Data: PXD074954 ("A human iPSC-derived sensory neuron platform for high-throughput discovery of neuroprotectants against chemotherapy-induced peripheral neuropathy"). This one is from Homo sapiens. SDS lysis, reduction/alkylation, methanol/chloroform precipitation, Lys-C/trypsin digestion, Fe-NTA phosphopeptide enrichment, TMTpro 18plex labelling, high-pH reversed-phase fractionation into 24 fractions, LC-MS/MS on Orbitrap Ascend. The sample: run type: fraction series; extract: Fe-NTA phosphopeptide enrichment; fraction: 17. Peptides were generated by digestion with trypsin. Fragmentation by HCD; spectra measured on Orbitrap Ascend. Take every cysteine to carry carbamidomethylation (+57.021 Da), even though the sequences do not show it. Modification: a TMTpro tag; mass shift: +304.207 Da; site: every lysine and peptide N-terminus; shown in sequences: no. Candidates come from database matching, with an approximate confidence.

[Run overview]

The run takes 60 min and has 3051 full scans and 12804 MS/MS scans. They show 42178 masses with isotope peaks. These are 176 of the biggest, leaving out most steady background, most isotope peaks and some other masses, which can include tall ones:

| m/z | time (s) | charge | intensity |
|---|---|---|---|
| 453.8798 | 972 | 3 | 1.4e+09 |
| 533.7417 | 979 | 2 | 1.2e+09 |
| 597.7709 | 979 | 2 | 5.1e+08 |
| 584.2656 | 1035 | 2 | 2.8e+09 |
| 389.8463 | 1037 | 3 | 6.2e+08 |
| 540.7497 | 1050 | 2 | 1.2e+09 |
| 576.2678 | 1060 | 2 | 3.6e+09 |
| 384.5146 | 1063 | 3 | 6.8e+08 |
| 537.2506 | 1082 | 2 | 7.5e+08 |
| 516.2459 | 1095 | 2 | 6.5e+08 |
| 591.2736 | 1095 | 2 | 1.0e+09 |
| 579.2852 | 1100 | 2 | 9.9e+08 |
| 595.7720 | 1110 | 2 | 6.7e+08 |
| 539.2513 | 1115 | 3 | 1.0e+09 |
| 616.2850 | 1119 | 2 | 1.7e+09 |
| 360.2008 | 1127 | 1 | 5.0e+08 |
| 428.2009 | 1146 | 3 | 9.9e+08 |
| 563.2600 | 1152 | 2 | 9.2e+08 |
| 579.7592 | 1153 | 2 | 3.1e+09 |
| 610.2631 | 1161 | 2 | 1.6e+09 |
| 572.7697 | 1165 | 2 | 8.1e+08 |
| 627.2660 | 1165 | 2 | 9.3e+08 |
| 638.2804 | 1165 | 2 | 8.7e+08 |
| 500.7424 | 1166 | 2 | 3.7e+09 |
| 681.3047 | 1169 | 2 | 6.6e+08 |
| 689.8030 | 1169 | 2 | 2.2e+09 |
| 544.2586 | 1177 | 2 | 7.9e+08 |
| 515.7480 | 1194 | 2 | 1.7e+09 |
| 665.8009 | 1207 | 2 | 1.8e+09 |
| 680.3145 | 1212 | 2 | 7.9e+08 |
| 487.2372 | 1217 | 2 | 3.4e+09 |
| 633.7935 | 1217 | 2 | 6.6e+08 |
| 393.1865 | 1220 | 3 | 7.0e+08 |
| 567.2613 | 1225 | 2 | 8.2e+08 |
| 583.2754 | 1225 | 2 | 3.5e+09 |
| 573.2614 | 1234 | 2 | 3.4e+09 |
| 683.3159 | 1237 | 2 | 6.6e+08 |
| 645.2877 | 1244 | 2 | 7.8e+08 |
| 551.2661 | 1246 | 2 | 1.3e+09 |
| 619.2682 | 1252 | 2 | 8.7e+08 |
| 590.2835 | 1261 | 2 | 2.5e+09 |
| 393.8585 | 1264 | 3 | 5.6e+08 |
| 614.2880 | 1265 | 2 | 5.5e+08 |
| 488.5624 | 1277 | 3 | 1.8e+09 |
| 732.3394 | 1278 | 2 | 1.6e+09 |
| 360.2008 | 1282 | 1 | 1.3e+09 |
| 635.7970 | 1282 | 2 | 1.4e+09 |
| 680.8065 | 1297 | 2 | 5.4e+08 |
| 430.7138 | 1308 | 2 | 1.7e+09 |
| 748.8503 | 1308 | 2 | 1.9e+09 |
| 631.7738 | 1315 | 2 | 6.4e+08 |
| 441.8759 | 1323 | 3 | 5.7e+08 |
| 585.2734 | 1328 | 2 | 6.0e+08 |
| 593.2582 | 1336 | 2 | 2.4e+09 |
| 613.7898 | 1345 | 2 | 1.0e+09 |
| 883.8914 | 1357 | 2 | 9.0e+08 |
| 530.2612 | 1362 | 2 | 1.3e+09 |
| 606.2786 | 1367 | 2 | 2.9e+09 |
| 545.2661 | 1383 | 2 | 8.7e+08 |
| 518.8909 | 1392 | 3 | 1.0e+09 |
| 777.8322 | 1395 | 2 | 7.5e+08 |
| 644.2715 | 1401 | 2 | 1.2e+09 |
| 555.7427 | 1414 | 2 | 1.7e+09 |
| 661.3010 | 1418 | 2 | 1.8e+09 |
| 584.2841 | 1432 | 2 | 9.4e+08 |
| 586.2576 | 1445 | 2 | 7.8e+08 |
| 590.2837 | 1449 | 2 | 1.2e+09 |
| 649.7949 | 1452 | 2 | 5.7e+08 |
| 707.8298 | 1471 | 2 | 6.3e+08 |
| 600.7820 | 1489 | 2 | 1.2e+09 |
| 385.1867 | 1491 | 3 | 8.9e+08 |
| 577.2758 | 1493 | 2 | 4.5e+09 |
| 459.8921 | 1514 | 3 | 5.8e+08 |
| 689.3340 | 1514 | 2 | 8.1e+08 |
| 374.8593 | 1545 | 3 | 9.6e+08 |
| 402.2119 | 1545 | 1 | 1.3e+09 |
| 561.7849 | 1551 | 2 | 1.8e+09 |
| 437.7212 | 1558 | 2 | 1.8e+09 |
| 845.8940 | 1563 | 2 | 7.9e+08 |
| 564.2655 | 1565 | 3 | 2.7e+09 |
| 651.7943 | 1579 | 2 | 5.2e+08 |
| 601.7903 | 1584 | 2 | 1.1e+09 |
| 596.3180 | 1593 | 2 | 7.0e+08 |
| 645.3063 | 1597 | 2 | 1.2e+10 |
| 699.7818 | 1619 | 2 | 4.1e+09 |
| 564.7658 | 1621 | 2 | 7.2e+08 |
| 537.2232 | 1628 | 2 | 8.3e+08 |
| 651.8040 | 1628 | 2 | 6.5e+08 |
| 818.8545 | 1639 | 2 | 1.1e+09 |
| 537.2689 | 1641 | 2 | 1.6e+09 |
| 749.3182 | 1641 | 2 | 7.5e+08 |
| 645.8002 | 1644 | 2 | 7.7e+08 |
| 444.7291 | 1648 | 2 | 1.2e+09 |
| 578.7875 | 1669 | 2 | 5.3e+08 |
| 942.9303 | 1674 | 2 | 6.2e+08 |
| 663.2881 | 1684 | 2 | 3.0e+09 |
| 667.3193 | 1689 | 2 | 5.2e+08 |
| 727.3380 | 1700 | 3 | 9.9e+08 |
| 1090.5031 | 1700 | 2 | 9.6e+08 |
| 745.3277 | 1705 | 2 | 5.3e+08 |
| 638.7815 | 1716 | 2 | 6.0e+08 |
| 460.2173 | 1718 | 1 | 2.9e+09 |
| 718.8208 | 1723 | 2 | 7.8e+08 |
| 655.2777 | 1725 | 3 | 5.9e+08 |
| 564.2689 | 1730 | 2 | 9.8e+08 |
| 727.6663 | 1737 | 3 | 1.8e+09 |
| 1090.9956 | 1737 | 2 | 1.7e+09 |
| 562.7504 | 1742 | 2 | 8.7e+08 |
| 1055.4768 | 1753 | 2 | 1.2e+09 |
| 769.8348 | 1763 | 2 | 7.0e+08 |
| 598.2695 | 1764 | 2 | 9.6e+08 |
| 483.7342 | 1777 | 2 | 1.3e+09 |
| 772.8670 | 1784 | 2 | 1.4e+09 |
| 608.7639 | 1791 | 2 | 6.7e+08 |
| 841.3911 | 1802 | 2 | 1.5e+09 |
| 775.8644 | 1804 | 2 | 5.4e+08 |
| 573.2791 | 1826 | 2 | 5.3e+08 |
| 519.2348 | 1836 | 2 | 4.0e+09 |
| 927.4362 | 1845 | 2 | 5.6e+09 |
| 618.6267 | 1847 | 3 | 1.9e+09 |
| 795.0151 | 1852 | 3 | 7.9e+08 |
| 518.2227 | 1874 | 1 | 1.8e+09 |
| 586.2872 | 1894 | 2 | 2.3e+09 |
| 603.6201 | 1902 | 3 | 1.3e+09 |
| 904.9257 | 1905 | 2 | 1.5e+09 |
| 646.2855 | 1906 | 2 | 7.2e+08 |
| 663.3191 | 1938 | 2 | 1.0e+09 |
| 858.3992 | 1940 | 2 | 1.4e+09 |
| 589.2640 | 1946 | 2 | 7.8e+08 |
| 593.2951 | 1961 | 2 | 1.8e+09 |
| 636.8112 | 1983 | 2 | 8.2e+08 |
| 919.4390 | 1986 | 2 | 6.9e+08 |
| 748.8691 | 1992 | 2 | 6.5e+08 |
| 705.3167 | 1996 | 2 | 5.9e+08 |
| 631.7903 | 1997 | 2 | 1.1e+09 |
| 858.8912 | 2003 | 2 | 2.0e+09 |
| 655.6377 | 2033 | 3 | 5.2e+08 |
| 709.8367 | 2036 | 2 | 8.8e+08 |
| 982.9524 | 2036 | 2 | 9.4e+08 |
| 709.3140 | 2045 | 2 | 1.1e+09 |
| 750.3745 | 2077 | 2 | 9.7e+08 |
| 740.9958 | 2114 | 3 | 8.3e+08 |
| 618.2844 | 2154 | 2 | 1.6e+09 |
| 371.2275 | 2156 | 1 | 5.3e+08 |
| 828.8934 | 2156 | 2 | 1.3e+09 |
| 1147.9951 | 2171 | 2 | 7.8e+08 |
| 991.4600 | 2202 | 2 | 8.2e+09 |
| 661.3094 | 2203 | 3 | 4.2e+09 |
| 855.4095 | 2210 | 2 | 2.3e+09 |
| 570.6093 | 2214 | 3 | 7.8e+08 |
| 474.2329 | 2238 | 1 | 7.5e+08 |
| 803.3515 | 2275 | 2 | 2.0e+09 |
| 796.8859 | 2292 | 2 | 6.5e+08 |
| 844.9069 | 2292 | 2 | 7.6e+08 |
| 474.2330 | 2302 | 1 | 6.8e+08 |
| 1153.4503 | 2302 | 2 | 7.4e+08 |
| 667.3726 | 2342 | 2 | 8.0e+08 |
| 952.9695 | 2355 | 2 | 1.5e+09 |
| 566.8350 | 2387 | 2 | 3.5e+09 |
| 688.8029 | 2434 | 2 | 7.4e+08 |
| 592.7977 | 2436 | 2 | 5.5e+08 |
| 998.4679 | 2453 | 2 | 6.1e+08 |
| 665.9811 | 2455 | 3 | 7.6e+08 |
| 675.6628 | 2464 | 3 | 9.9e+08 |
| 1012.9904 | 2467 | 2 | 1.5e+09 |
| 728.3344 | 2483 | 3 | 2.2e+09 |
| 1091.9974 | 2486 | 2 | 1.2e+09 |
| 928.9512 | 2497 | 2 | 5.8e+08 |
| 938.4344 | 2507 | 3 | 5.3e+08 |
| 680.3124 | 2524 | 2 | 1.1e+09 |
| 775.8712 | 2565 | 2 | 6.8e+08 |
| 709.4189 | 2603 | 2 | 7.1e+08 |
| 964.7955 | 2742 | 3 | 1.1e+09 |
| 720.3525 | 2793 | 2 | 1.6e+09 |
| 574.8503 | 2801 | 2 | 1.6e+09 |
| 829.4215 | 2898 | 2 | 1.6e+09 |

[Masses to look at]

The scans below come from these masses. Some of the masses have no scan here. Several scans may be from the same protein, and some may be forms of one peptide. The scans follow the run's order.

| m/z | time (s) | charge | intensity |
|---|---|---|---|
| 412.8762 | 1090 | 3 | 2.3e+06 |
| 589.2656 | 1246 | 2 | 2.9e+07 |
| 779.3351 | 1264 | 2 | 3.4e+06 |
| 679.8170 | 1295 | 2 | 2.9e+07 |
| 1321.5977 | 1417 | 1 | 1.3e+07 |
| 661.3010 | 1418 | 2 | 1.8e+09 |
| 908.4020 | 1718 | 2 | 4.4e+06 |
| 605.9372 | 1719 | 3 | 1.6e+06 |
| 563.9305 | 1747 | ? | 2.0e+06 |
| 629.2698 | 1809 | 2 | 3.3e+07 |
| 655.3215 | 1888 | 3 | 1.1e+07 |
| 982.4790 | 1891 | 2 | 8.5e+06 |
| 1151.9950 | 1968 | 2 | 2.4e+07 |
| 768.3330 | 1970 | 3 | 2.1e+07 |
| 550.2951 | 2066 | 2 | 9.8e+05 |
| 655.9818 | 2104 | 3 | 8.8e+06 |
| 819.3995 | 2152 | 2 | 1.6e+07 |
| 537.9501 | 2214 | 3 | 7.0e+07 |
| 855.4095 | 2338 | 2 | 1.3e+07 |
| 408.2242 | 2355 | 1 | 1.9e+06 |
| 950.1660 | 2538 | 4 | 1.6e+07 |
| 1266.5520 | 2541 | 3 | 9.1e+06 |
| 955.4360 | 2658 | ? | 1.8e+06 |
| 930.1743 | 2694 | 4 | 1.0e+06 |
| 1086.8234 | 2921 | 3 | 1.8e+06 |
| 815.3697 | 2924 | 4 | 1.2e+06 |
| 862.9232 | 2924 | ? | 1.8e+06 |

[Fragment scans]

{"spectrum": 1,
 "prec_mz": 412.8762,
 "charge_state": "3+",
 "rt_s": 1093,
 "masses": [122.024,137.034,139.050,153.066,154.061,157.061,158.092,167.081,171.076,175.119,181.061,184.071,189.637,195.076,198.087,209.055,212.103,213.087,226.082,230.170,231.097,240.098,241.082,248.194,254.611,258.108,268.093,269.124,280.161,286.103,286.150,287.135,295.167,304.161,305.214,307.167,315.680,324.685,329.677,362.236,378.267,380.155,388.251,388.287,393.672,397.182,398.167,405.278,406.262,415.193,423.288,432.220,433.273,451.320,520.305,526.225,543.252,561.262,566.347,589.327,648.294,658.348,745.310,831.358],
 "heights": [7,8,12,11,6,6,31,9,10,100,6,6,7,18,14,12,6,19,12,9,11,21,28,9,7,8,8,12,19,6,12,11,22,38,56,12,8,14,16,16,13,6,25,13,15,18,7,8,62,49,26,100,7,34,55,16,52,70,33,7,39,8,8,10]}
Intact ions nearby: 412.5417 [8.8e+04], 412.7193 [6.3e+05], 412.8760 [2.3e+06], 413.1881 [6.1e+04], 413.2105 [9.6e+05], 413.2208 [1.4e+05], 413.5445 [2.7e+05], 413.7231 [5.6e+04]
Leading candidate: TNS[Dehydrated]SEQER [probable]
Protein: WD repeat-containing protein 37 (WDR37, Q9Y2I8)
Peak annotations:
175.12 y1
432.22 y3
561.26 y4
406.26 b1
305.21 cleaved tag
520.31 b2
543.25 y4-H2O
415.19 y3-NH3
648.29 y5
304.16 y2
158.09 y1-NH3
240.10 EQ-H2O internal
378.27 a1
139.05 S[Dehydrated]S-H2O internal
286.15 y2-H2O
287.14 y2-NH3
831.36 y7
268.09 S[Dehydrated]SE-H2O internal
258.11 EQ internal
658.35 b4-H2O
589.33 b3
157.06 S[Dehydrated]S internal
184.07 NS[Dehydrated] internal
286.10 S[Dehydrated]SE internal

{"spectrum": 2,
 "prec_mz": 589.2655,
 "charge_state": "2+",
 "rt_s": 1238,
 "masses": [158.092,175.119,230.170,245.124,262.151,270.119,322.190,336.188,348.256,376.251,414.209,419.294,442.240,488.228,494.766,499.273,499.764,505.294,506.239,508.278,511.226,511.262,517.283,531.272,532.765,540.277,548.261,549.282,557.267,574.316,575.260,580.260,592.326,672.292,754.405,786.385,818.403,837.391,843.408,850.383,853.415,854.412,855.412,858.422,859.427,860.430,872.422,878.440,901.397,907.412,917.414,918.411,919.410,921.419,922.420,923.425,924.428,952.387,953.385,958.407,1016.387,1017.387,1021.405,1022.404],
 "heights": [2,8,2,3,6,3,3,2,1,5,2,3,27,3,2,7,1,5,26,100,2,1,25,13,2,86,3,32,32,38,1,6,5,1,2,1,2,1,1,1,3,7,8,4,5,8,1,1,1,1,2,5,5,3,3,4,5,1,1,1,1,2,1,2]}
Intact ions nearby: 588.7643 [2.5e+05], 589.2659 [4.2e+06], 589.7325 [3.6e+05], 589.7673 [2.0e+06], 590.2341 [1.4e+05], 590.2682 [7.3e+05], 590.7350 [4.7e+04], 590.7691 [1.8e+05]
Leading candidate: AES[Phospho]PM[Oxidation]SR [secure]
Protein: Coiled-coil domain-containing protein 9B (CCDC9B, Q6ZUT6)
Peak annotations:
540.28 precursor-H3PO4^2
574.32 b3-H3PO4
557.27 precursor-CH4SO^2
442.24 y4-CH4SO
506.24 y4
175.12 y1
262.15 y2
580.26 precursor-H2O^2
376.25 b1
505.29 b2
245.12 y2-NH3
488.23 y4-H2O
158.09 y1-NH3
818.40 b5-H3PO4
672.29 b3
575.26 y5-H3PO4
348.26 a1

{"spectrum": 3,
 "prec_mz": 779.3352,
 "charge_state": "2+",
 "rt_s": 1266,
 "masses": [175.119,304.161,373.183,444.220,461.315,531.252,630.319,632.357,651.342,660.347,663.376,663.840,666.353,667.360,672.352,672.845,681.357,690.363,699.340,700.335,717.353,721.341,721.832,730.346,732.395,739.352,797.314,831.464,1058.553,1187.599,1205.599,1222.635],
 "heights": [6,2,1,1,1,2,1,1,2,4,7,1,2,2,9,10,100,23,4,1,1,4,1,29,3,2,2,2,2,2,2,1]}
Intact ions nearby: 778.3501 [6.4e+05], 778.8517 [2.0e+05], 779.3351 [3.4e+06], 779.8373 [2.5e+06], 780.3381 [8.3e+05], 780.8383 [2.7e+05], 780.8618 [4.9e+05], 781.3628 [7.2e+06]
Leading candidate: RSDS[Phospho]VSAS[Phospho]ER [probable] / RS[Phospho]DSVSAS[Phospho]ER [outside chance]
Protein: 17S U2 SnRNP complex component HTATSF1 (HTATSF1, O43719)
Peak annotations (best match):
730.35 precursor-H3PO4^2
663.38 b3
175.12 y1
732.40 b4-H3PO4
304.16 y2
797.31 y7-H3PO4
531.25 y5-H3PO4
831.46 b5-H3PO4
630.32 y6-H3PO4
444.22 y4-H3PO4
461.32 b1
373.18 y3-H3PO4

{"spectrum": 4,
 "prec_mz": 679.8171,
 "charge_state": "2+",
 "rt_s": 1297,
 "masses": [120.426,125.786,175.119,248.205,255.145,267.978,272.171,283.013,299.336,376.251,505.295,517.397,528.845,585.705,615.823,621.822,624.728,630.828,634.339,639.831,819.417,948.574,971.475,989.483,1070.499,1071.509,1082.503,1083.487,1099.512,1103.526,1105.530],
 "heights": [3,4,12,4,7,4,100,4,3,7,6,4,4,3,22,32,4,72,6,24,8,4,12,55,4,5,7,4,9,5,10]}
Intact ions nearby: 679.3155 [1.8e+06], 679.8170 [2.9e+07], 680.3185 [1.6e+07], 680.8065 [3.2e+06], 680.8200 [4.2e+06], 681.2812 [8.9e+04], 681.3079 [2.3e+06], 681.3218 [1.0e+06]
Leading candidate: AEEGQST[Phospho]PR [probable] / AEEGQS[Phospho]TPR [outside chance]
Protein: Protein Shroom2 (SHROOM2, Q13796)
Peak annotations (best match):
272.17 y2
630.83 precursor-H3PO4^2
989.48 b7-H3PO4
175.12 y1
819.42 b5
376.25 b1
255.15 y2-NH3
505.30 b2
634.34 b3

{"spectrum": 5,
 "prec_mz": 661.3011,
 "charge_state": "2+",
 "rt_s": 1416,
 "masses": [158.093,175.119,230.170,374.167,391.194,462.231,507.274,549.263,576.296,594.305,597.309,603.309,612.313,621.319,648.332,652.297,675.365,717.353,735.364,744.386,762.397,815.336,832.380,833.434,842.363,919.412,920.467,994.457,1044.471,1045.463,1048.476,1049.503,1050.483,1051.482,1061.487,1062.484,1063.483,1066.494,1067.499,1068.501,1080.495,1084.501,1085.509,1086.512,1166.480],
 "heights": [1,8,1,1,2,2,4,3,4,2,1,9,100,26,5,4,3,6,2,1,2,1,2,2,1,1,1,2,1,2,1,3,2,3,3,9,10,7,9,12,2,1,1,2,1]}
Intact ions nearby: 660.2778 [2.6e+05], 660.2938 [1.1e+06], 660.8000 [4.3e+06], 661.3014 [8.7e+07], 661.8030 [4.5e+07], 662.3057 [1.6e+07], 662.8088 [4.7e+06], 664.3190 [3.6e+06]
Leading candidate: SDS[Phospho]VSASER [secure]
Protein: 17S U2 SnRNP complex component HTATSF1 (HTATSF1, O43719)
Peak annotations:
612.31 precursor-H3PO4^2
175.12 y1
717.35 y7-H3PO4
648.33 y6
507.27 b2
576.30 b3-H3PO4
652.30 precursor-H2O^2
549.26 y5
675.37 b4-H3PO4
1049.50 b8-H3PO4
391.19 y3
462.23 y4
833.43 b6-H3PO4
762.40 b5-H3PO4
832.38 y8-H3PO4
158.09 y1-NH3
815.34 y7
374.17 y3-NH3
842.36 b5-H2O
920.47 b7-H3PO4

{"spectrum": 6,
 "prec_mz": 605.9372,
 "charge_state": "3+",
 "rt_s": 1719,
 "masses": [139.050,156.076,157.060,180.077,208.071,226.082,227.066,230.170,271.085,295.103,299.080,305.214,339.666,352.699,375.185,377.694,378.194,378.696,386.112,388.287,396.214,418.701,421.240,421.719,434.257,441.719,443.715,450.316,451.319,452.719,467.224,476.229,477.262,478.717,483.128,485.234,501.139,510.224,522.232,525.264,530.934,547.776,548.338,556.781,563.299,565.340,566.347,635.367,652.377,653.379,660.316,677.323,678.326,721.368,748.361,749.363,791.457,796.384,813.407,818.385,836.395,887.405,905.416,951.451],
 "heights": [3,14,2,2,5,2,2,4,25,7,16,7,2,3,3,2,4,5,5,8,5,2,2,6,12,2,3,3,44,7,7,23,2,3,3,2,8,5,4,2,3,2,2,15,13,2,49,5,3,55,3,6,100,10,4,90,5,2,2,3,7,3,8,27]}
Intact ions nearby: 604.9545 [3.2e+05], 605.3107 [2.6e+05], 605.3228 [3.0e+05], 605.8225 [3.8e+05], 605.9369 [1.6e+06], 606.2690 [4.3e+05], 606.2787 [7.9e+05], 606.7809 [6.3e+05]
Leading candidate: EEDASS[Phospho]CSDK [secure]
Protein: Zinc finger and BTB domain-containing protein 18 (ZBTB18, Q99592)
Peak annotations:
678.33 b3
749.36 b4
653.38 y3
566.35 y2
451.32 y1
563.30 b2
434.26 b1
721.37 a4
905.42 b6-H3PO4
836.40 b5
305.21 cleaved tag
635.37 y3-H2O
660.32 b3-H2O
818.39 b5-H2O
441.72 y5-H3PO4^2
485.23 y6-H3PO4^2
813.41 y4
796.38 y4-NH3
548.34 y2-H2O

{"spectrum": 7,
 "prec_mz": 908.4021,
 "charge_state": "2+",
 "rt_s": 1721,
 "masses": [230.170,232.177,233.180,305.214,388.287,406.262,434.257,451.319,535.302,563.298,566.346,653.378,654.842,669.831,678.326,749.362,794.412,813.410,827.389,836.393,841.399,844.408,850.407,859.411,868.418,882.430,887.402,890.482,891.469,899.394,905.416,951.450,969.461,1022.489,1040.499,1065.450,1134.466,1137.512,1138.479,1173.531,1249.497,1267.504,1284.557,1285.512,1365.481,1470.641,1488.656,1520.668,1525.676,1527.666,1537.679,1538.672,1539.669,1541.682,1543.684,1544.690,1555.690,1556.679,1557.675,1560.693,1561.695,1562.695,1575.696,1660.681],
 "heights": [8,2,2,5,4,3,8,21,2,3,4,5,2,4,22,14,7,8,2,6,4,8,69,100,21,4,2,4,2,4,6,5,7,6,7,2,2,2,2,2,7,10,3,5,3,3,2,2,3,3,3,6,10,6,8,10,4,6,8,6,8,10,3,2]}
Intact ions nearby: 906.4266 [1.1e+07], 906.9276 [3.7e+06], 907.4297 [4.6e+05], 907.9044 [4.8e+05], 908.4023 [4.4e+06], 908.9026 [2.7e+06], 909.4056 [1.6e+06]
Same neutral mass as scan 6, at another charge and at about the same time. Shared peaks include scan 6's b2, b3, b4, b5, y1, y2, y3 and y4.
Leading candidate: EEDASS[Phospho]CSDK [secure]
Protein: Zinc finger and BTB domain-containing protein 18 (ZBTB18, Q99592)
Peak annotations:
859.41 precursor-H3PO4^2
678.33 b3
451.32 y1
749.36 b4
1267.50 b9-H3PO4
813.41 y4
434.26 b1
1040.50 y7-H3PO4
969.46 y6-H3PO4
836.39 b5
905.42 b6-H3PO4
305.21 cleaved tag
653.38 y3
882.43 y5-H3PO4
899.39 precursor-H2O^2
566.35 y2
1365.48 b9
563.30 b2
1284.56 y9-H3PO4
406.26 a1
1065.45 b7-H3PO4
535.30 a2
1138.48 y7

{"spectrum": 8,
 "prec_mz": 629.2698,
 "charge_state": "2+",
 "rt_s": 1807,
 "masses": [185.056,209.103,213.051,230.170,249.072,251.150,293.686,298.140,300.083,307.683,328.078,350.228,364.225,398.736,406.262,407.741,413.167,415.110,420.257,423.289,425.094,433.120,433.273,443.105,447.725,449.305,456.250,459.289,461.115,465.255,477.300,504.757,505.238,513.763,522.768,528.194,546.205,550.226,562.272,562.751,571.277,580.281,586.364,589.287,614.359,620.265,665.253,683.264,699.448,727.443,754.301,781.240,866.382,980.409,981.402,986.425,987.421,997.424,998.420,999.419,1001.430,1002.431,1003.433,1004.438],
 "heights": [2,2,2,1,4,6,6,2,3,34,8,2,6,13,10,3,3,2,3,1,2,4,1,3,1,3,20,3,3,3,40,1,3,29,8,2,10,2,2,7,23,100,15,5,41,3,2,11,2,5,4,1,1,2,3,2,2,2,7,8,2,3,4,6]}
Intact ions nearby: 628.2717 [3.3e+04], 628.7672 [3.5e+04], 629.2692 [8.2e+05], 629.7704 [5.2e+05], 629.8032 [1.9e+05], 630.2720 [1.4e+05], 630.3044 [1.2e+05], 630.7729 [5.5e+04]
Leading candidate: TAHLS[Phospho]DDD [secure]
Protein: Transmembrane protein 44 (TMEM44, Q2T9K0)
Peak annotations:
580.28 precursor-H3PO4^2
614.36 b3
477.30 b2
513.76 b7-H3PO4^2
456.25 b6-H3PO4^2
586.36 a3
398.74 b5-H3PO4^2
683.26 y6-H3PO4
406.26 b1
546.21 y5-H3PO4
562.75 b7^2
364.23 b4^2
251.15 HL internal
727.44 b4
249.07 y2
754.30 y7-H3PO4
433.12 y4-H3PO4
449.31 a2
505.24 b6^2
459.29 b2-H2O
620.27 precursor-H2O^2
699.45 a4
209.10 AH internal
781.24 y6
447.73 b5^2

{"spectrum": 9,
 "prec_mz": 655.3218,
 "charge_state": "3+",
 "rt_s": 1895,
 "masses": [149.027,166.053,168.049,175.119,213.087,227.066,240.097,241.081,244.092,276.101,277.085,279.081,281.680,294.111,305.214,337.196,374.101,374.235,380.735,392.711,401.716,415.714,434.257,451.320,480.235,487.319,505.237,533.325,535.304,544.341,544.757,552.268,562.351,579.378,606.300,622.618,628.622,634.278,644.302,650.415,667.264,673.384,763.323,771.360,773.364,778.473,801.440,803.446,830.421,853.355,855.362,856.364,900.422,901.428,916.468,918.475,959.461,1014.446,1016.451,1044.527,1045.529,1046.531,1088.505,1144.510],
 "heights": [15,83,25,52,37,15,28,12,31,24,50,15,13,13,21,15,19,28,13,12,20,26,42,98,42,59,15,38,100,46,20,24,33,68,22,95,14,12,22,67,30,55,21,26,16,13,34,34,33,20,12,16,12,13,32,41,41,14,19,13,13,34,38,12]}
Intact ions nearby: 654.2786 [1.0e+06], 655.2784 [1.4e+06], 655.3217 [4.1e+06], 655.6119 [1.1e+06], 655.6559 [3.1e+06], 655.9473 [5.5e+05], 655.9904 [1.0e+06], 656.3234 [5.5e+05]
Leading candidate: ETPS[Phospho]EEEQAQK [probable]
Protein: Coiled-coil domain-containing protein 9B (CCDC9B, Q6ZUT6)
Peak annotations:
535.30 b2
451.32 y1
579.38 y2
650.42 y3
434.26 b1
959.46 b6-H3PO4
1088.51 b7-H3PO4
830.42 b5-H3PO4
562.35 y2-NH3
305.21 cleaved tag
778.47 y4
281.68 y2-NH3^2

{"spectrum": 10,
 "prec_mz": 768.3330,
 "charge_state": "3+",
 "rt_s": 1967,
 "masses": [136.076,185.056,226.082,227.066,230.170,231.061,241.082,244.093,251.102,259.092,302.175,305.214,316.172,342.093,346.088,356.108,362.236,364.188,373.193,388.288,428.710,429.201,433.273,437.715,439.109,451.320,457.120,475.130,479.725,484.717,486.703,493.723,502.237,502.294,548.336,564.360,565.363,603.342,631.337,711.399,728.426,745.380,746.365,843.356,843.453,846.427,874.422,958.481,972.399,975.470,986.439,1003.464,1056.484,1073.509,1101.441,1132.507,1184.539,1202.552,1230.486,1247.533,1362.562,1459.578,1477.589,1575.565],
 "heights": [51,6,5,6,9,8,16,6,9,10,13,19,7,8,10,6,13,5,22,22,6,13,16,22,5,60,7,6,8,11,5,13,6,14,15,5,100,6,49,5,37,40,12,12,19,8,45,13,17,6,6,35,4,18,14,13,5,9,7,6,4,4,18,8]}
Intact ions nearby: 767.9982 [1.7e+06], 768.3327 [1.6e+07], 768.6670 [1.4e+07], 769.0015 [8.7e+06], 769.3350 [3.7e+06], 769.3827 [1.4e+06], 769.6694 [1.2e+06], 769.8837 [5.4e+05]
Leading candidate: GAS[Phospho]ENEEEDDDYNK [secure]
Protein: Homeobox protein Nkx-6.1 (NKX6-1, P78426)
Peak annotations:
565.36 y2
451.32 y1
136.08 imm(Y)
631.34 b4-H3PO4
874.42 b6-H3PO4
745.38 b5-H3PO4
728.43 y3
1003.46 b7-H3PO4
843.45 y4
305.21 cleaved tag
1073.51 y6
1477.59 b11-H3PO4
972.40 b6
433.27 b2
241.08 EE-H2O internal
548.34 y2-NH3
1101.44 b7
502.29 b3-H3PO4
958.48 y5
1132.51 b8-H3PO4
362.24 b1
843.36 b5
346.09 DDD internal
259.09 EE internal
1202.55 y7
1575.57 b11
231.06 DD internal
1230.49 b8
1247.53 b9-H3PO4
244.09 EN internal
475.13 EDDD internal
711.40 y3-NH3
1184.54 y7-H2O
226.08 EN-H2O internal
1362.56 b10-H3PO4
1056.48 y6-NH3

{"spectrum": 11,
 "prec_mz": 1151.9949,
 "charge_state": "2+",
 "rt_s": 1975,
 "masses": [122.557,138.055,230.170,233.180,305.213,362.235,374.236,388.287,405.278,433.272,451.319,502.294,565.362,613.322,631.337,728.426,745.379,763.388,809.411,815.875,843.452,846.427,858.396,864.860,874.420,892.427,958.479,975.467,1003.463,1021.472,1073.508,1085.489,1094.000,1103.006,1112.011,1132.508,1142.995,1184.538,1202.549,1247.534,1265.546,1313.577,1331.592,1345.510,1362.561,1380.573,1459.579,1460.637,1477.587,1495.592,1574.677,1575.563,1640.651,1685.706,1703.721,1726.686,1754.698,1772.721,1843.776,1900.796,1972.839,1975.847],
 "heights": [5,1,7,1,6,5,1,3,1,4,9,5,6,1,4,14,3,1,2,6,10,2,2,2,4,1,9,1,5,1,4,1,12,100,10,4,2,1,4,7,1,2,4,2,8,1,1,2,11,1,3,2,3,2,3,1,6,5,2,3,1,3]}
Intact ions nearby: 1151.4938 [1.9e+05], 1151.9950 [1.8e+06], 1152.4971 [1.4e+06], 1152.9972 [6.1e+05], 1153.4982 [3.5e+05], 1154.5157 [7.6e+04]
The same neutral mass as scan 10, in a different charge state and at about the same time. Recurring here: that scan's b11, y1, y2, y3, y4, y5, y6 and y7.
Leading candidate: GAS[Phospho]ENEEEDDDYNK [secure]
Protein: Homeobox protein Nkx-6.1 (NKX6-1, P78426)
Peak annotations:
1103.01 precursor-H3PO4^2
728.43 y3
1477.59 b11-H3PO4
843.45 y4
451.32 y1
958.48 y5
1362.56 b10-H3PO4
1247.53 b9-H3PO4
305.21 cleaved tag
565.36 y2
1754.70 b13-H3PO4
502.29 b3-H3PO4
362.24 b1
1003.46 b7-H3PO4
433.27 b2
1132.51 b8-H3PO4
631.34 b4-H3PO4
874.42 b6-H3PO4
1073.51 y6
1202.55 y7
1331.59 y8
745.38 b5-H3PO4
1574.68 y10
1640.65 b12-H3PO4
1703.72 y11
1143.00 precursor-H2O^2
1685.71 y11-H2O
1345.51 b9
1313.58 y8-H2O
1460.64 y9
1843.78 y13-H3PO4
1575.56 b11
405.28 a2
1184.54 y7-H2O

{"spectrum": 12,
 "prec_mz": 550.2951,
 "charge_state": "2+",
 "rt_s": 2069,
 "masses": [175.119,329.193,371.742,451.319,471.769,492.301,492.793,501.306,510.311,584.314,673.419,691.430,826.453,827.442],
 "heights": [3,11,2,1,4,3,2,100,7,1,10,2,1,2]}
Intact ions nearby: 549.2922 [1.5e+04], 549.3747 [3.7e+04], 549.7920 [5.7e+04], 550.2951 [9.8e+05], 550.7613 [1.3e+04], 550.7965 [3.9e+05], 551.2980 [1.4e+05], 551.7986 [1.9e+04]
Leading candidate: LVSS[Phospho]PGR [probable] / LVS[Phospho]SPGR [outside chance]
Protein: Uncharacterized protein C19orf44 (C19orf44, Q9H6X5)
Peak annotations (best match):
501.31 precursor-H3PO4^2
329.19 y3
673.42 b4-H3PO4
175.12 y1
584.31 y6-H3PO4

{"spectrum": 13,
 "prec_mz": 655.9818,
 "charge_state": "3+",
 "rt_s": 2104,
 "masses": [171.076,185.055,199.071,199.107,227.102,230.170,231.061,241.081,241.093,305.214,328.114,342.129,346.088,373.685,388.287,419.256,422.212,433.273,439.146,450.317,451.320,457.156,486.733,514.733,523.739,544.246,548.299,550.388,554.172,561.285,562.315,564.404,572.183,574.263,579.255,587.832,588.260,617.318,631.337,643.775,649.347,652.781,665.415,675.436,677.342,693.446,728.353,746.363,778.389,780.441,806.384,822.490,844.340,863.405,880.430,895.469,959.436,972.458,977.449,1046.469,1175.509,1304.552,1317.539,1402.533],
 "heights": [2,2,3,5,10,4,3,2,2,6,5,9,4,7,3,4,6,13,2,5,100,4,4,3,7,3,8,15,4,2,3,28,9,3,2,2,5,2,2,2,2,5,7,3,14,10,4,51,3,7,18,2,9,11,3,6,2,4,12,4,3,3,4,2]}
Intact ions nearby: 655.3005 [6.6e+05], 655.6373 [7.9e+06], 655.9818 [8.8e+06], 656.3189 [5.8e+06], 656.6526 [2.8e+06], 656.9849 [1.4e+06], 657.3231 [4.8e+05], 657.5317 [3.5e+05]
Leading candidate: NEEEGNS[Phospho]EEIK [secure]
Protein: CAAX prenyl protease 1 homolog (ZMPSTE24, O75844)
Peak annotations:
451.32 y1
564.40 y2
806.38 b4
677.34 b3
977.45 b6
863.41 b5
693.45 y3
548.30 b2
305.21 cleaved tag
419.26 b1
1046.47 b7-H3PO4
486.73 y5-NH3^2
972.46 y5-NH3
675.44 y3-H2O
778.39 a4
1304.55 b9-H3PO4
1175.51 b8-H3PO4
1402.53 b9
649.35 a3
822.49 y4
959.44 b6-H2O

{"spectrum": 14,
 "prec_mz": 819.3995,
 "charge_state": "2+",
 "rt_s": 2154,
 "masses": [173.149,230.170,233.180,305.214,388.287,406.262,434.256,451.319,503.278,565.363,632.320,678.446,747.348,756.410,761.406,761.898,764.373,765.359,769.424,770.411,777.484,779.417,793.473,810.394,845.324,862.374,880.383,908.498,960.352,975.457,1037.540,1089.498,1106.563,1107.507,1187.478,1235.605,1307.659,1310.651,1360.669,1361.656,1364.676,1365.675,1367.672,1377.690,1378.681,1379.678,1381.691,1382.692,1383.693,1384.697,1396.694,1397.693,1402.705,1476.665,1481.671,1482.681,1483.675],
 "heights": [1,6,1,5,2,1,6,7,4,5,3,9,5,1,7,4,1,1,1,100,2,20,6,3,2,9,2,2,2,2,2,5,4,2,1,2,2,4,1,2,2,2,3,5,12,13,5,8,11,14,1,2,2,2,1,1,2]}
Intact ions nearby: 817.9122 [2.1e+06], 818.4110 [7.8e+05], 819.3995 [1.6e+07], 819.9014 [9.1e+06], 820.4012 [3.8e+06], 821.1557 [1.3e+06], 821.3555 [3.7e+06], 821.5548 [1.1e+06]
Leading candidate: ES[Phospho]EDDLNK [secure]
Protein: 17S U2 SnRNP complex component HTATSF1 (HTATSF1, O43719)
Peak annotations:
770.41 precursor-H3PO4^2
678.45 y3
862.37 b5-H3PO4
451.32 y1
434.26 b1
793.47 y4
747.35 b4-H3PO4
1089.50 b7-H3PO4
565.36 y2
305.21 cleaved tag
503.28 b2-H3PO4
1106.56 y7-H3PO4
632.32 b3-H3PO4
810.39 precursor-H2O^2
908.50 y5
975.46 b6-H3PO4
1037.54 y6
960.35 b5
845.32 b4
406.26 a1
1187.48 b7

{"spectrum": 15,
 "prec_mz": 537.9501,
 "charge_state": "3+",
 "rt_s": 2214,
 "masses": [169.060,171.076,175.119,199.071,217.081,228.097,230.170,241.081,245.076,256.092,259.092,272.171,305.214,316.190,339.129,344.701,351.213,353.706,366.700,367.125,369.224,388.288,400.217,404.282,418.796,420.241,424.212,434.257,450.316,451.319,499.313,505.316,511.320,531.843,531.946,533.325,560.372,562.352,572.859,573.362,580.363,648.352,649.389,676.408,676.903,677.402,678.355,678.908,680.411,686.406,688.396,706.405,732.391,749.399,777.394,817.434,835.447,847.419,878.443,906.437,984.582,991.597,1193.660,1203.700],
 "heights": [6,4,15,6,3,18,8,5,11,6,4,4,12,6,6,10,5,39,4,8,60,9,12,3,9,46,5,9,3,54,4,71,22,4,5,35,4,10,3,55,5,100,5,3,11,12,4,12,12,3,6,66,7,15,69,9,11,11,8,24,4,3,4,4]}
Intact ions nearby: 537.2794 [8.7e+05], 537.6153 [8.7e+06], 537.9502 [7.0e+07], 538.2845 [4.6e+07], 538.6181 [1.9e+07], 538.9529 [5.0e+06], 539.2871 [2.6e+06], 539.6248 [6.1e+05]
Leading candidate: DLDEEGS[Dehydrated]EK [probable]
Protein: 17S U2 SnRNP complex component HTATSF1 (HTATSF1, O43719)
Peak annotations:
648.35 b3
777.39 b4
706.41 y4
451.32 y1
420.24 b1
353.71 y4^2
533.33 b2
906.44 b5
749.40 a4
305.21 cleaved tag
835.45 y5
245.08 DE internal
344.70 y4-H2O^2
562.35 y2-H2O
817.43 y5-H2O
878.44 a5
256.09 EGS[Dehydrated] internal
316.19 y3-H2O^2
199.07 S[Dehydrated]E internal
688.40 y4-H2O
531.95 precursor-H2O^3
241.08 EE-H2O internal
649.39 y3
580.36 y2
171.08 S[Dehydrated]E-CO internal
259.09 EE internal
217.08 DE-CO internal

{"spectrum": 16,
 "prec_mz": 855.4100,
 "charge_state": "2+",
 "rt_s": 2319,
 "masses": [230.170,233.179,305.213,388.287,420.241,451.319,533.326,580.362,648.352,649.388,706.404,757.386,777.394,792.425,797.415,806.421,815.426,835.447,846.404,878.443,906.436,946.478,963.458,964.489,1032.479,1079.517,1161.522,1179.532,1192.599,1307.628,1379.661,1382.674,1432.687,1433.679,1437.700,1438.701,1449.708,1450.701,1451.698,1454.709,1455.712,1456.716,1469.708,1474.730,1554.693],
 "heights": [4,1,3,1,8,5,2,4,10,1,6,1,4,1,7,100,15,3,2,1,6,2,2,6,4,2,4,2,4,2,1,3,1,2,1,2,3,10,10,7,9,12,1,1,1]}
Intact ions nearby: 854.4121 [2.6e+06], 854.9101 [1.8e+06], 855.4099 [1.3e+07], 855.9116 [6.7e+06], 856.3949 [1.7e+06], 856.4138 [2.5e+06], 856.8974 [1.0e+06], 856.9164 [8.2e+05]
Against scan 15, the neutral mass is about 97.98 Da heavier. Shared peaks include scan 15's b1, b2, b3, b4, b5, y1 and y2.
Leading candidate: DLDEEGS[Phospho]EK [secure]
Protein: 17S U2 SnRNP complex component HTATSF1 (HTATSF1, O43719)
Peak annotations:
806.42 precursor-H3PO4^2
648.35 b3
420.24 b1
964.49 y6-H3PO4
906.44 b5
706.40 y4-H3PO4
451.32 y1
1192.60 y8-H3PO4
777.39 b4
1032.48 b7-H3PO4
580.36 y2
1161.52 b8-H3PO4
305.21 cleaved tag
835.45 y5-H3PO4
1079.52 y7-H3PO4
846.40 precursor-H2O^2
533.33 b2
963.46 b6
649.39 y3-H3PO4
878.44 a5

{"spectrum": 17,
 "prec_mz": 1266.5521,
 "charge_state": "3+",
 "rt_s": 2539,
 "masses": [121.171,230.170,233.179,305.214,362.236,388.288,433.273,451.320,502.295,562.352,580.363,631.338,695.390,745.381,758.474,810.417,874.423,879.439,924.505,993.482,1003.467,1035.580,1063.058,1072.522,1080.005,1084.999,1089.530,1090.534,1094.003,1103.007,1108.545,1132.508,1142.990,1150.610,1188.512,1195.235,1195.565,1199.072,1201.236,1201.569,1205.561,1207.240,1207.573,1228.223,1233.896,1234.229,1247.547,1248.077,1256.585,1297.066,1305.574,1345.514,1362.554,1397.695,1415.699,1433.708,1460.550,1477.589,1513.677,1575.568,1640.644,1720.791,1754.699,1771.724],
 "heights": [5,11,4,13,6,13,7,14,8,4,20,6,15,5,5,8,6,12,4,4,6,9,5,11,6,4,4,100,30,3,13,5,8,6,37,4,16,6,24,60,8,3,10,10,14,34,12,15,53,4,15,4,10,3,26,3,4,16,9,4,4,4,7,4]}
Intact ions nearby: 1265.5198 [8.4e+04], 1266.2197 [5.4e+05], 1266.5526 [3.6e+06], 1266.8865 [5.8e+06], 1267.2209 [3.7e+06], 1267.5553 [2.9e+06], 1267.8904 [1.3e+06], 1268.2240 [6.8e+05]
Relative to scan 10, this peptide measures about 1494.66 Da heavier. Shared peaks include that scan's b1, b2, b11 and y1.
Leading candidate: GAS[Phospho]ENEEEDDDYNKPLDPNS[Phospho]DDEK [secure]
Protein: Homeobox protein Nkx-6.1 (NKX6-1, P78426)
Peak annotations:
1090.53 y7-H3PO4
1256.59 b17-H3PO4^2
1188.51 y7
1234.23 precursor-H3PO4^3 M+1
1094.00 b14-H3PO4^2
1415.70 y10-H3PO4
580.36 y2
1477.59 b11-H3PO4
695.39 y3
1305.57 b17^2
451.32 y1
1233.90 precursor-H3PO4^3
305.21 cleaved tag
1247.55 b9-H3PO4
879.44 y5-H3PO4
1362.55 b10-H3PO4
1513.68 y10
1205.56 y8-H3PO4
810.42 y4
502.30 b3-H3PO4
1142.99 b14^2
1754.70 b13-H3PO4
433.27 b2
1003.47 b7-H3PO4
631.34 b4-H3PO4
1199.07 b16-H3PO4^2
874.42 b6-H3PO4
362.24 b1
1132.51 b8-H3PO4
758.47 KPLD internal
745.38 b5-H3PO4
1063.06 y13-H3PO4^2
1640.64 b12-H3PO4
1297.07 b17-NH3^2
924.51 y11-H3PO4^2
1460.55 b10
1575.57 b11
993.48 y6-H3PO4
562.35 y2-H2O
1345.51 b9

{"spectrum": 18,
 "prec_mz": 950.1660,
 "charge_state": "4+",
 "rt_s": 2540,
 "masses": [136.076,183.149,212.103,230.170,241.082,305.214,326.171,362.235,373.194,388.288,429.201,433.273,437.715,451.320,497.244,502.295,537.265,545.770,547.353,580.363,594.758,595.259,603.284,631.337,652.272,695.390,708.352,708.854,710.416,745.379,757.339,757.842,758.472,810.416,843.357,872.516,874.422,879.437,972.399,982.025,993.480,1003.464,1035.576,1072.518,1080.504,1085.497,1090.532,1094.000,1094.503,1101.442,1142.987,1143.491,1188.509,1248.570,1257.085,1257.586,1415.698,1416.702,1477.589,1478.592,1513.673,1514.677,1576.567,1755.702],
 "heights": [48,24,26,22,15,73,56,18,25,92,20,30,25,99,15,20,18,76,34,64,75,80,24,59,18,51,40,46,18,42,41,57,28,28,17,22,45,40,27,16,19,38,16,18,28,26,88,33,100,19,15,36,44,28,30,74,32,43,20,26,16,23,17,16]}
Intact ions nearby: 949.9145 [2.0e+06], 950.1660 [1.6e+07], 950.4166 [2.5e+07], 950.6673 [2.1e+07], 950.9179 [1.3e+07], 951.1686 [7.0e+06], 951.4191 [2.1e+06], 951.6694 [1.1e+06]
Same neutral mass as scan 17, at another charge and at about the same time. Shared peaks include that scan's b2, b14^2, y1, y2, y3, y4, y7 and y10.
Leading candidate: GAS[Phospho]ENEEEDDDYNKPLDPNS[Phospho]DDEK [secure]
Protein: Homeobox protein Nkx-6.1 (NKX6-1, P78426)
Peak annotations:
451.32 y1
1090.53 y7-H3PO4
595.26 y7^2 M+1
545.77 y7-H3PO4^2
594.76 y7^2
305.21 cleaved tag
580.36 y2
631.34 b4-H3PO4
757.84 y10^2 M+1
326.17 PLD internal
695.39 y3
136.08 imm(Y)
708.85 y10-H3PO4^2 M+1
874.42 b6-H3PO4
1188.51 y7
1416.70 y10-H3PO4 M+1
745.38 b5-H3PO4
757.34 y10^2
879.44 y5-H3PO4
708.35 y10-H3PO4^2
1003.46 b7-H3PO4
1143.49 b14^2 M+1
547.35 NK internal
1094.00 b14-H3PO4^2
1415.70 y10-H3PO4
433.27 b2
810.42 y4
758.47 KPLD internal
972.40 b6
1478.59 b11-H3PO4 M+1
212.10 PN internal
603.28 y8-H3PO4^2
1514.68 y10 M+1
502.30 b3-H3PO4
1477.59 b11-H3PO4
993.48 y6-H3PO4
1101.44 b7
362.24 b1
652.27 y8^2
710.42 YNK internal
537.27 PLDPN internal
843.36 b5
1513.67 y10
497.24 y6-H3PO4^2
1142.99 b14^2

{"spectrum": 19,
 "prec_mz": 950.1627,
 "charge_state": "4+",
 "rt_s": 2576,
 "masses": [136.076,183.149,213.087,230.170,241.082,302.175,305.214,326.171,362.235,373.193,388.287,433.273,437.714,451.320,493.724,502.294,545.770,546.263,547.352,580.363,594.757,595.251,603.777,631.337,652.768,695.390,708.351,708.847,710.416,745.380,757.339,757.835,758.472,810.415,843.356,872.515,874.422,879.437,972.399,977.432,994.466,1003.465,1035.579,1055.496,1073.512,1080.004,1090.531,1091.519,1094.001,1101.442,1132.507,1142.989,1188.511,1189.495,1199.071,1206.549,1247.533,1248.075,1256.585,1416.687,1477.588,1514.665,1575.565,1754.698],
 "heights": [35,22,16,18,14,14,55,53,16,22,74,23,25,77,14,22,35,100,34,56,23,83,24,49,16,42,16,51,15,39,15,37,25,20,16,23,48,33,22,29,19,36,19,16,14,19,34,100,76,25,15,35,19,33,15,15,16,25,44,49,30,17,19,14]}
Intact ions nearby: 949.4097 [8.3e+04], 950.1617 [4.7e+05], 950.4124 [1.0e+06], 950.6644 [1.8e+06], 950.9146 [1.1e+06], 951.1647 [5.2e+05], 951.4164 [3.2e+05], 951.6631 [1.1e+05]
Same neutral mass as scan 17, at another charge. Shared peaks include that scan's b2, b11, b14^2, y1, y2, y3, y4 and y7.
Leading candidate: GAS[Phospho]ENEEEDDDYNKPLDPNS[Phospho]DDEK [secure]
Protein: Homeobox protein Nkx-6.1 (NKX6-1, P78426)
Peak annotations:
451.32 y1
1094.00 b14-H3PO4^2
580.36 y2
305.21 cleaved tag
326.17 PLD internal
631.34 b4-H3PO4
874.42 b6-H3PO4
1256.59 b17-H3PO4^2
695.39 y3
745.38 b5-H3PO4
1003.47 b7-H3PO4
1142.99 b14^2
136.08 imm(Y)
545.77 y7-H3PO4^2
1090.53 y7-H3PO4
547.35 NK internal
879.44 y5-H3PO4
1477.59 b11-H3PO4
758.47 KPLD internal
1101.44 b7
594.76 y7^2
433.27 b2
972.40 b6
502.29 b3-H3PO4
810.42 y4
1188.51 y7
1575.57 b11
213.09 DP internal
843.36 b5
708.35 y10-H3PO4^2
1247.53 b9-H3PO4
362.24 b1
1132.51 b8-H3PO4
710.42 YNK internal
1199.07 b16-H3PO4^2
757.34 y10^2
1754.70 b13-H3PO4

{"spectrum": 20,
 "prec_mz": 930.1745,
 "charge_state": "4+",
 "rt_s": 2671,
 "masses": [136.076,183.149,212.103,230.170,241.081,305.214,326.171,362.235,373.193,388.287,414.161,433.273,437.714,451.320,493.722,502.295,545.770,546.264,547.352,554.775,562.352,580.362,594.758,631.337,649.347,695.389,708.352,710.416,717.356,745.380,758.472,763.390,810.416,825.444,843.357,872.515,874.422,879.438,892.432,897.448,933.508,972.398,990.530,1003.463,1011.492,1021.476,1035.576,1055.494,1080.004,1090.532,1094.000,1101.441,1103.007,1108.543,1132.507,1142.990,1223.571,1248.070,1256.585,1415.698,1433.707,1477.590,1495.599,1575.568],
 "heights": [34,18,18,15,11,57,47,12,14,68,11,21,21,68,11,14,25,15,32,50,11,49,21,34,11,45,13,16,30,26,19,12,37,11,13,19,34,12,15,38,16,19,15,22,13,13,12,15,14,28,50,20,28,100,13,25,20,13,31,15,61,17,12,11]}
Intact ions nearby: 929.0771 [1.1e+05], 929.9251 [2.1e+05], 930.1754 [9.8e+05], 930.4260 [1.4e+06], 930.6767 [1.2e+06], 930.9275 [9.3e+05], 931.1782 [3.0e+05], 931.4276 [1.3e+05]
Compared with scan 19, the neutral mass is about 79.95 Da lighter. The peaks in common include that scan's b6, b7, b11, b14^2, y1, y2, y3 and y4. Moved by the same mass, divided by the ion's charge: scan 19's y7 to 1108.54, y7^2 to 554.78, y10^2 to 717.36.
Leading candidate: GAS[Phospho]ENEEEDDDYNKPLDPNSDDEK [secure]
Protein: Homeobox protein Nkx-6.1 (NKX6-1, P78426)
Peak annotations:
1108.54 y7
451.32 y1
1433.71 y10
305.21 cleaved tag
1094.00 b14-H3PO4^2
554.78 y7^2
580.36 y2
326.17 PLD internal
695.39 y3
897.45 y5
810.42 y4
874.42 b6-H3PO4
631.34 b4-H3PO4
136.08 imm(Y)
547.35 NK internal
1256.59 b17-H3PO4^2
717.36 y10^2
1090.53 y7-H2O
745.38 b5-H3PO4
545.77 y7-H2O^2
1142.99 b14^2
1003.46 b7-H3PO4
433.27 b2
1223.57 y8
1101.44 b7
758.47 KPLD internal
972.40 b6
212.10 PN internal
1477.59 b11-H3PO4
710.42 YNK internal
933.51 y11^2
546.26 y7-NH3^2
990.53 y12^2
1415.70 y10-H2O
502.30 b3-H3PO4
1011.49 y6
843.36 b5
708.35 y10-H2O^2
1132.51 b8-H3PO4
879.44 y5-H2O
362.24 b1
562.35 y2-H2O
414.16 DPNS internal
1575.57 b11
825.44 DYNK internal

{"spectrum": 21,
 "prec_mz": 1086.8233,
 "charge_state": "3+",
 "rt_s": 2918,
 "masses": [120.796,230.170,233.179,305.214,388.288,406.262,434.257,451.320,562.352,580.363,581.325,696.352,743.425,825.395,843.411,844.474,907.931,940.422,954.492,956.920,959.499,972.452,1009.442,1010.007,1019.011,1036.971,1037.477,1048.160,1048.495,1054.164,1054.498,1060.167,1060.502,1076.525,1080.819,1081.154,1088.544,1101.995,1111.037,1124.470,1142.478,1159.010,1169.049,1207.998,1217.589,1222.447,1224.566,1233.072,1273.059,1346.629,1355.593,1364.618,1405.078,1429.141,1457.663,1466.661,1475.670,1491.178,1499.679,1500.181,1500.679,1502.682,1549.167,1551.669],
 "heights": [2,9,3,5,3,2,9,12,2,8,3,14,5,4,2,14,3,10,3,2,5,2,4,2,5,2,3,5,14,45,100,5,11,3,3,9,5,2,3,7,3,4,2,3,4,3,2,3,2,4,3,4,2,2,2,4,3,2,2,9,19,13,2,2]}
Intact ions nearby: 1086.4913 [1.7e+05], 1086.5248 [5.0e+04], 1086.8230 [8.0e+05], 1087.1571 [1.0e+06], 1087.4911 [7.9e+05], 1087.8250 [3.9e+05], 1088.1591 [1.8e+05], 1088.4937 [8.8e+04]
Leading candidate: EFDEDS[Phospho]DEKEEEEDTYEK [secure]
Protein: 17S U2 SnRNP complex component HTATSF1 (HTATSF1, O43719)
Peak annotations:
1054.50 precursor-H3PO4^3 M+1
1054.16 precursor-H3PO4^3
696.35 b3
844.47 y4
451.32 y1
940.42 b5
1081.15 precursor-NH3^3
434.26 b1
580.36 y2
1124.47 b7-H3PO4
743.43 y3
305.21 cleaved tag
959.50 y5
1019.01 y11^2
1088.54 y6
1346.63 y8
825.40 b4
1009.44 b6-H3PO4
1159.01 b14-H3PO4^2
1217.59 y7
1475.67 y9
1111.04 y13-H3PO4^2
581.33 b2
1037.48 b12-H3PO4^2 M+1
1076.53 y12^2
1233.07 y15-H3PO4^2
954.49 y10^2
1080.82 precursor-H2O^3
1355.59 b17-H3PO4^2
1222.45 b7
1208.00 b14^2
907.93 b10-H3PO4^2
843.41 b9-H3PO4^2
1457.66 y9-H2O
972.45 b11-H3PO4^2
1036.97 b12-H3PO4^2
1010.01 y11-H2O^2
956.92 b10^2
1273.06 y15-H2O^2
406.26 a1
562.35 y2-H2O

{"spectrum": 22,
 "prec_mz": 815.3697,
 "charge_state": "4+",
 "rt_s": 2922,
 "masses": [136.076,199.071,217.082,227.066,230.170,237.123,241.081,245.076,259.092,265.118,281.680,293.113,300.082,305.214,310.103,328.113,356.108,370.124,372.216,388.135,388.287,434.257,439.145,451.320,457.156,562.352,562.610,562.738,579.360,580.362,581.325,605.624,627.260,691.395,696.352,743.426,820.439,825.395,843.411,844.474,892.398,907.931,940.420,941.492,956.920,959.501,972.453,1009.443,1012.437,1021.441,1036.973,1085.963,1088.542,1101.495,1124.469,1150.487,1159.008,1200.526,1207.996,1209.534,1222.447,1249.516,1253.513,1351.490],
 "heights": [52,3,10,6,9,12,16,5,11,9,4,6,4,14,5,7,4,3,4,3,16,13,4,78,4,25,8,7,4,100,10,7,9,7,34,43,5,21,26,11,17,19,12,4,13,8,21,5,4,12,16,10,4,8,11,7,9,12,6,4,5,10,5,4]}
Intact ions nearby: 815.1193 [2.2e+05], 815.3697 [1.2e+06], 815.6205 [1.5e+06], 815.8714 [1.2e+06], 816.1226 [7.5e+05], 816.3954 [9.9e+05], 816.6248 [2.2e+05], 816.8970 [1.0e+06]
The same neutral mass as scan 21, at another charge and at about the same time. Recurring here: that scan's b10^2, b14^2, y1, y2, y3, y4, y5 and y6.
Leading candidate: EFDEDS[Phospho]DEKEEEEDTYEK [secure]
Protein: 17S U2 SnRNP complex component HTATSF1 (HTATSF1, O43719)
Peak annotations:
580.36 y2
451.32 y1
136.08 imm(Y)
743.43 y3
696.35 b3
843.41 b9-H3PO4^2
562.35 y2-H2O
825.40 b4
972.45 b11-H3PO4^2
907.93 b10-H3PO4^2
892.40 b9^2
241.08 EE-H2O internal
1036.97 b12-H3PO4^2
305.21 cleaved tag
434.26 b1
956.92 b10^2
1021.44 b11^2
237.12 TY-CO internal
940.42 b5
259.09 EE internal
1124.47 b7-H3PO4
844.47 y4
1085.96 b12^2
217.08 DT internal
1249.52 b15-H2O^2
581.33 b2
1159.01 b14-H3PO4^2
265.12 TY internal
959.50 y5
1101.50 b13-H3PO4^2
1150.49 b13^2
691.40 EKE internal
293.11 YE internal
227.07 DE-H2O internal
1208.00 b14^2
1253.51 b8-H3PO4
1222.45 b7
1009.44 b6-H3PO4
820.44 EKEE internal
245.08 DE internal
1088.54 y6
941.49 y5-H2O
372.22 y3^2
1209.53 b15-H3PO4^2
281.68 y2-H2O^2
1351.49 b8
1012.44 b11-H2O^2
388.14 EEE internal
199.07 DT-H2O internal
370.12 EEE-H2O internal

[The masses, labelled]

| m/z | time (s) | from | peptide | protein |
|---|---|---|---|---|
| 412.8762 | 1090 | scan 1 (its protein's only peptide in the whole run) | TNS[Dehydrated]SEQER | WDR37 (rests on one peptide) |
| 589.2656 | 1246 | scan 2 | AES[Phospho]PM[Oxidation]SR | CCDC9B |
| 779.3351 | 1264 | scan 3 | RSDS[Phospho]VSAS[Phospho]ER (site uncertain) | HTATSF1 |
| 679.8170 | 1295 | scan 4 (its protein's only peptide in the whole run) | AEEGQST[Phospho]PR (site uncertain) | SHROOM2 (rests on one peptide) |
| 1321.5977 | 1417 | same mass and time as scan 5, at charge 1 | SDS[Phospho]VSASER | HTATSF1 |
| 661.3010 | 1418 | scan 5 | SDS[Phospho]VSASER | HTATSF1 |
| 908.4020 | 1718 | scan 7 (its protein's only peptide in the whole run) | EEDASS[Phospho]CSDK | ZBTB18 (rests on one peptide) |
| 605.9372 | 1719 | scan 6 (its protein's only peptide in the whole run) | EEDASS[Phospho]CSDK | ZBTB18 (rests on one peptide) |
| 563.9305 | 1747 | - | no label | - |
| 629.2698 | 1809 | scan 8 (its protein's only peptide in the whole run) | TAHLS[Phospho]DDD | TMEM44 (rests on one peptide) |
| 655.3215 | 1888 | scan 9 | ETPS[Phospho]EEEQAQK | CCDC9B |
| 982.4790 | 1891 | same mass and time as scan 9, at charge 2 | ETPS[Phospho]EEEQAQK | CCDC9B |
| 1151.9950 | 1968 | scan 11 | GAS[Phospho]ENEEEDDDYNK | NKX6-1 |
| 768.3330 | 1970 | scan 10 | GAS[Phospho]ENEEEDDDYNK | NKX6-1 |
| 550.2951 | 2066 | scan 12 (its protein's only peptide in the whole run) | LVSS[Phospho]PGR (site uncertain) | C19orf44 (rests on one peptide) |
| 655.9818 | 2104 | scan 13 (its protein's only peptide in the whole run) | NEEEGNS[Phospho]EEIK | ZMPSTE24 (rests on one peptide) |
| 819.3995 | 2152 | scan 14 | ES[Phospho]EDDLNK | HTATSF1 |
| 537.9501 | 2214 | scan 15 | DLDEEGS[Dehydrated]EK | HTATSF1 |
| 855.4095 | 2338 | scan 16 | DLDEEGS[Phospho]EK | HTATSF1 |
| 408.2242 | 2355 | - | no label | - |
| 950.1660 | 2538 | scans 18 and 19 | GAS[Phospho]ENEEEDDDYNKPLDPNS[Phospho]DDEK | NKX6-1 |
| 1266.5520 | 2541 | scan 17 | GAS[Phospho]ENEEEDDDYNKPLDPNS[Phospho]DDEK | NKX6-1 |
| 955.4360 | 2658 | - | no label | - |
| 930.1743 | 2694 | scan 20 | GAS[Phospho]ENEEEDDDYNKPLDPNSDDEK | NKX6-1 |
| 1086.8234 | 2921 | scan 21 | EFDEDS[Phospho]DEKEEEEDTYEK | HTATSF1 |
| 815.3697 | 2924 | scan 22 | EFDEDS[Phospho]DEKEEEEDTYEK | HTATSF1 |
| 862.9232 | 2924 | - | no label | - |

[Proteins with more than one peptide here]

- Scans 2 and 9: 2 peptides of Coiled-coil domain-containing protein 9B (CCDC9B, Q6ZUT6). These scans cover residues 53-59 and 361-371 of its 534 residues.
- Scans 3, 5, 14, 15, 16, 21 and 22: 5 peptides of 17S U2 SnRNP complex component HTATSF1 (HTATSF1, O43719). These scans cover residues 384-393, 520-527, 573-581 and 619-636 of its 755 residues.
- Scans 10, 11, 17, 18, 19 and 20: 2 peptides of Homeobox protein Nkx-6.1 (NKX6-1, P78426). These scans cover residues 315-338 of its 367 residues.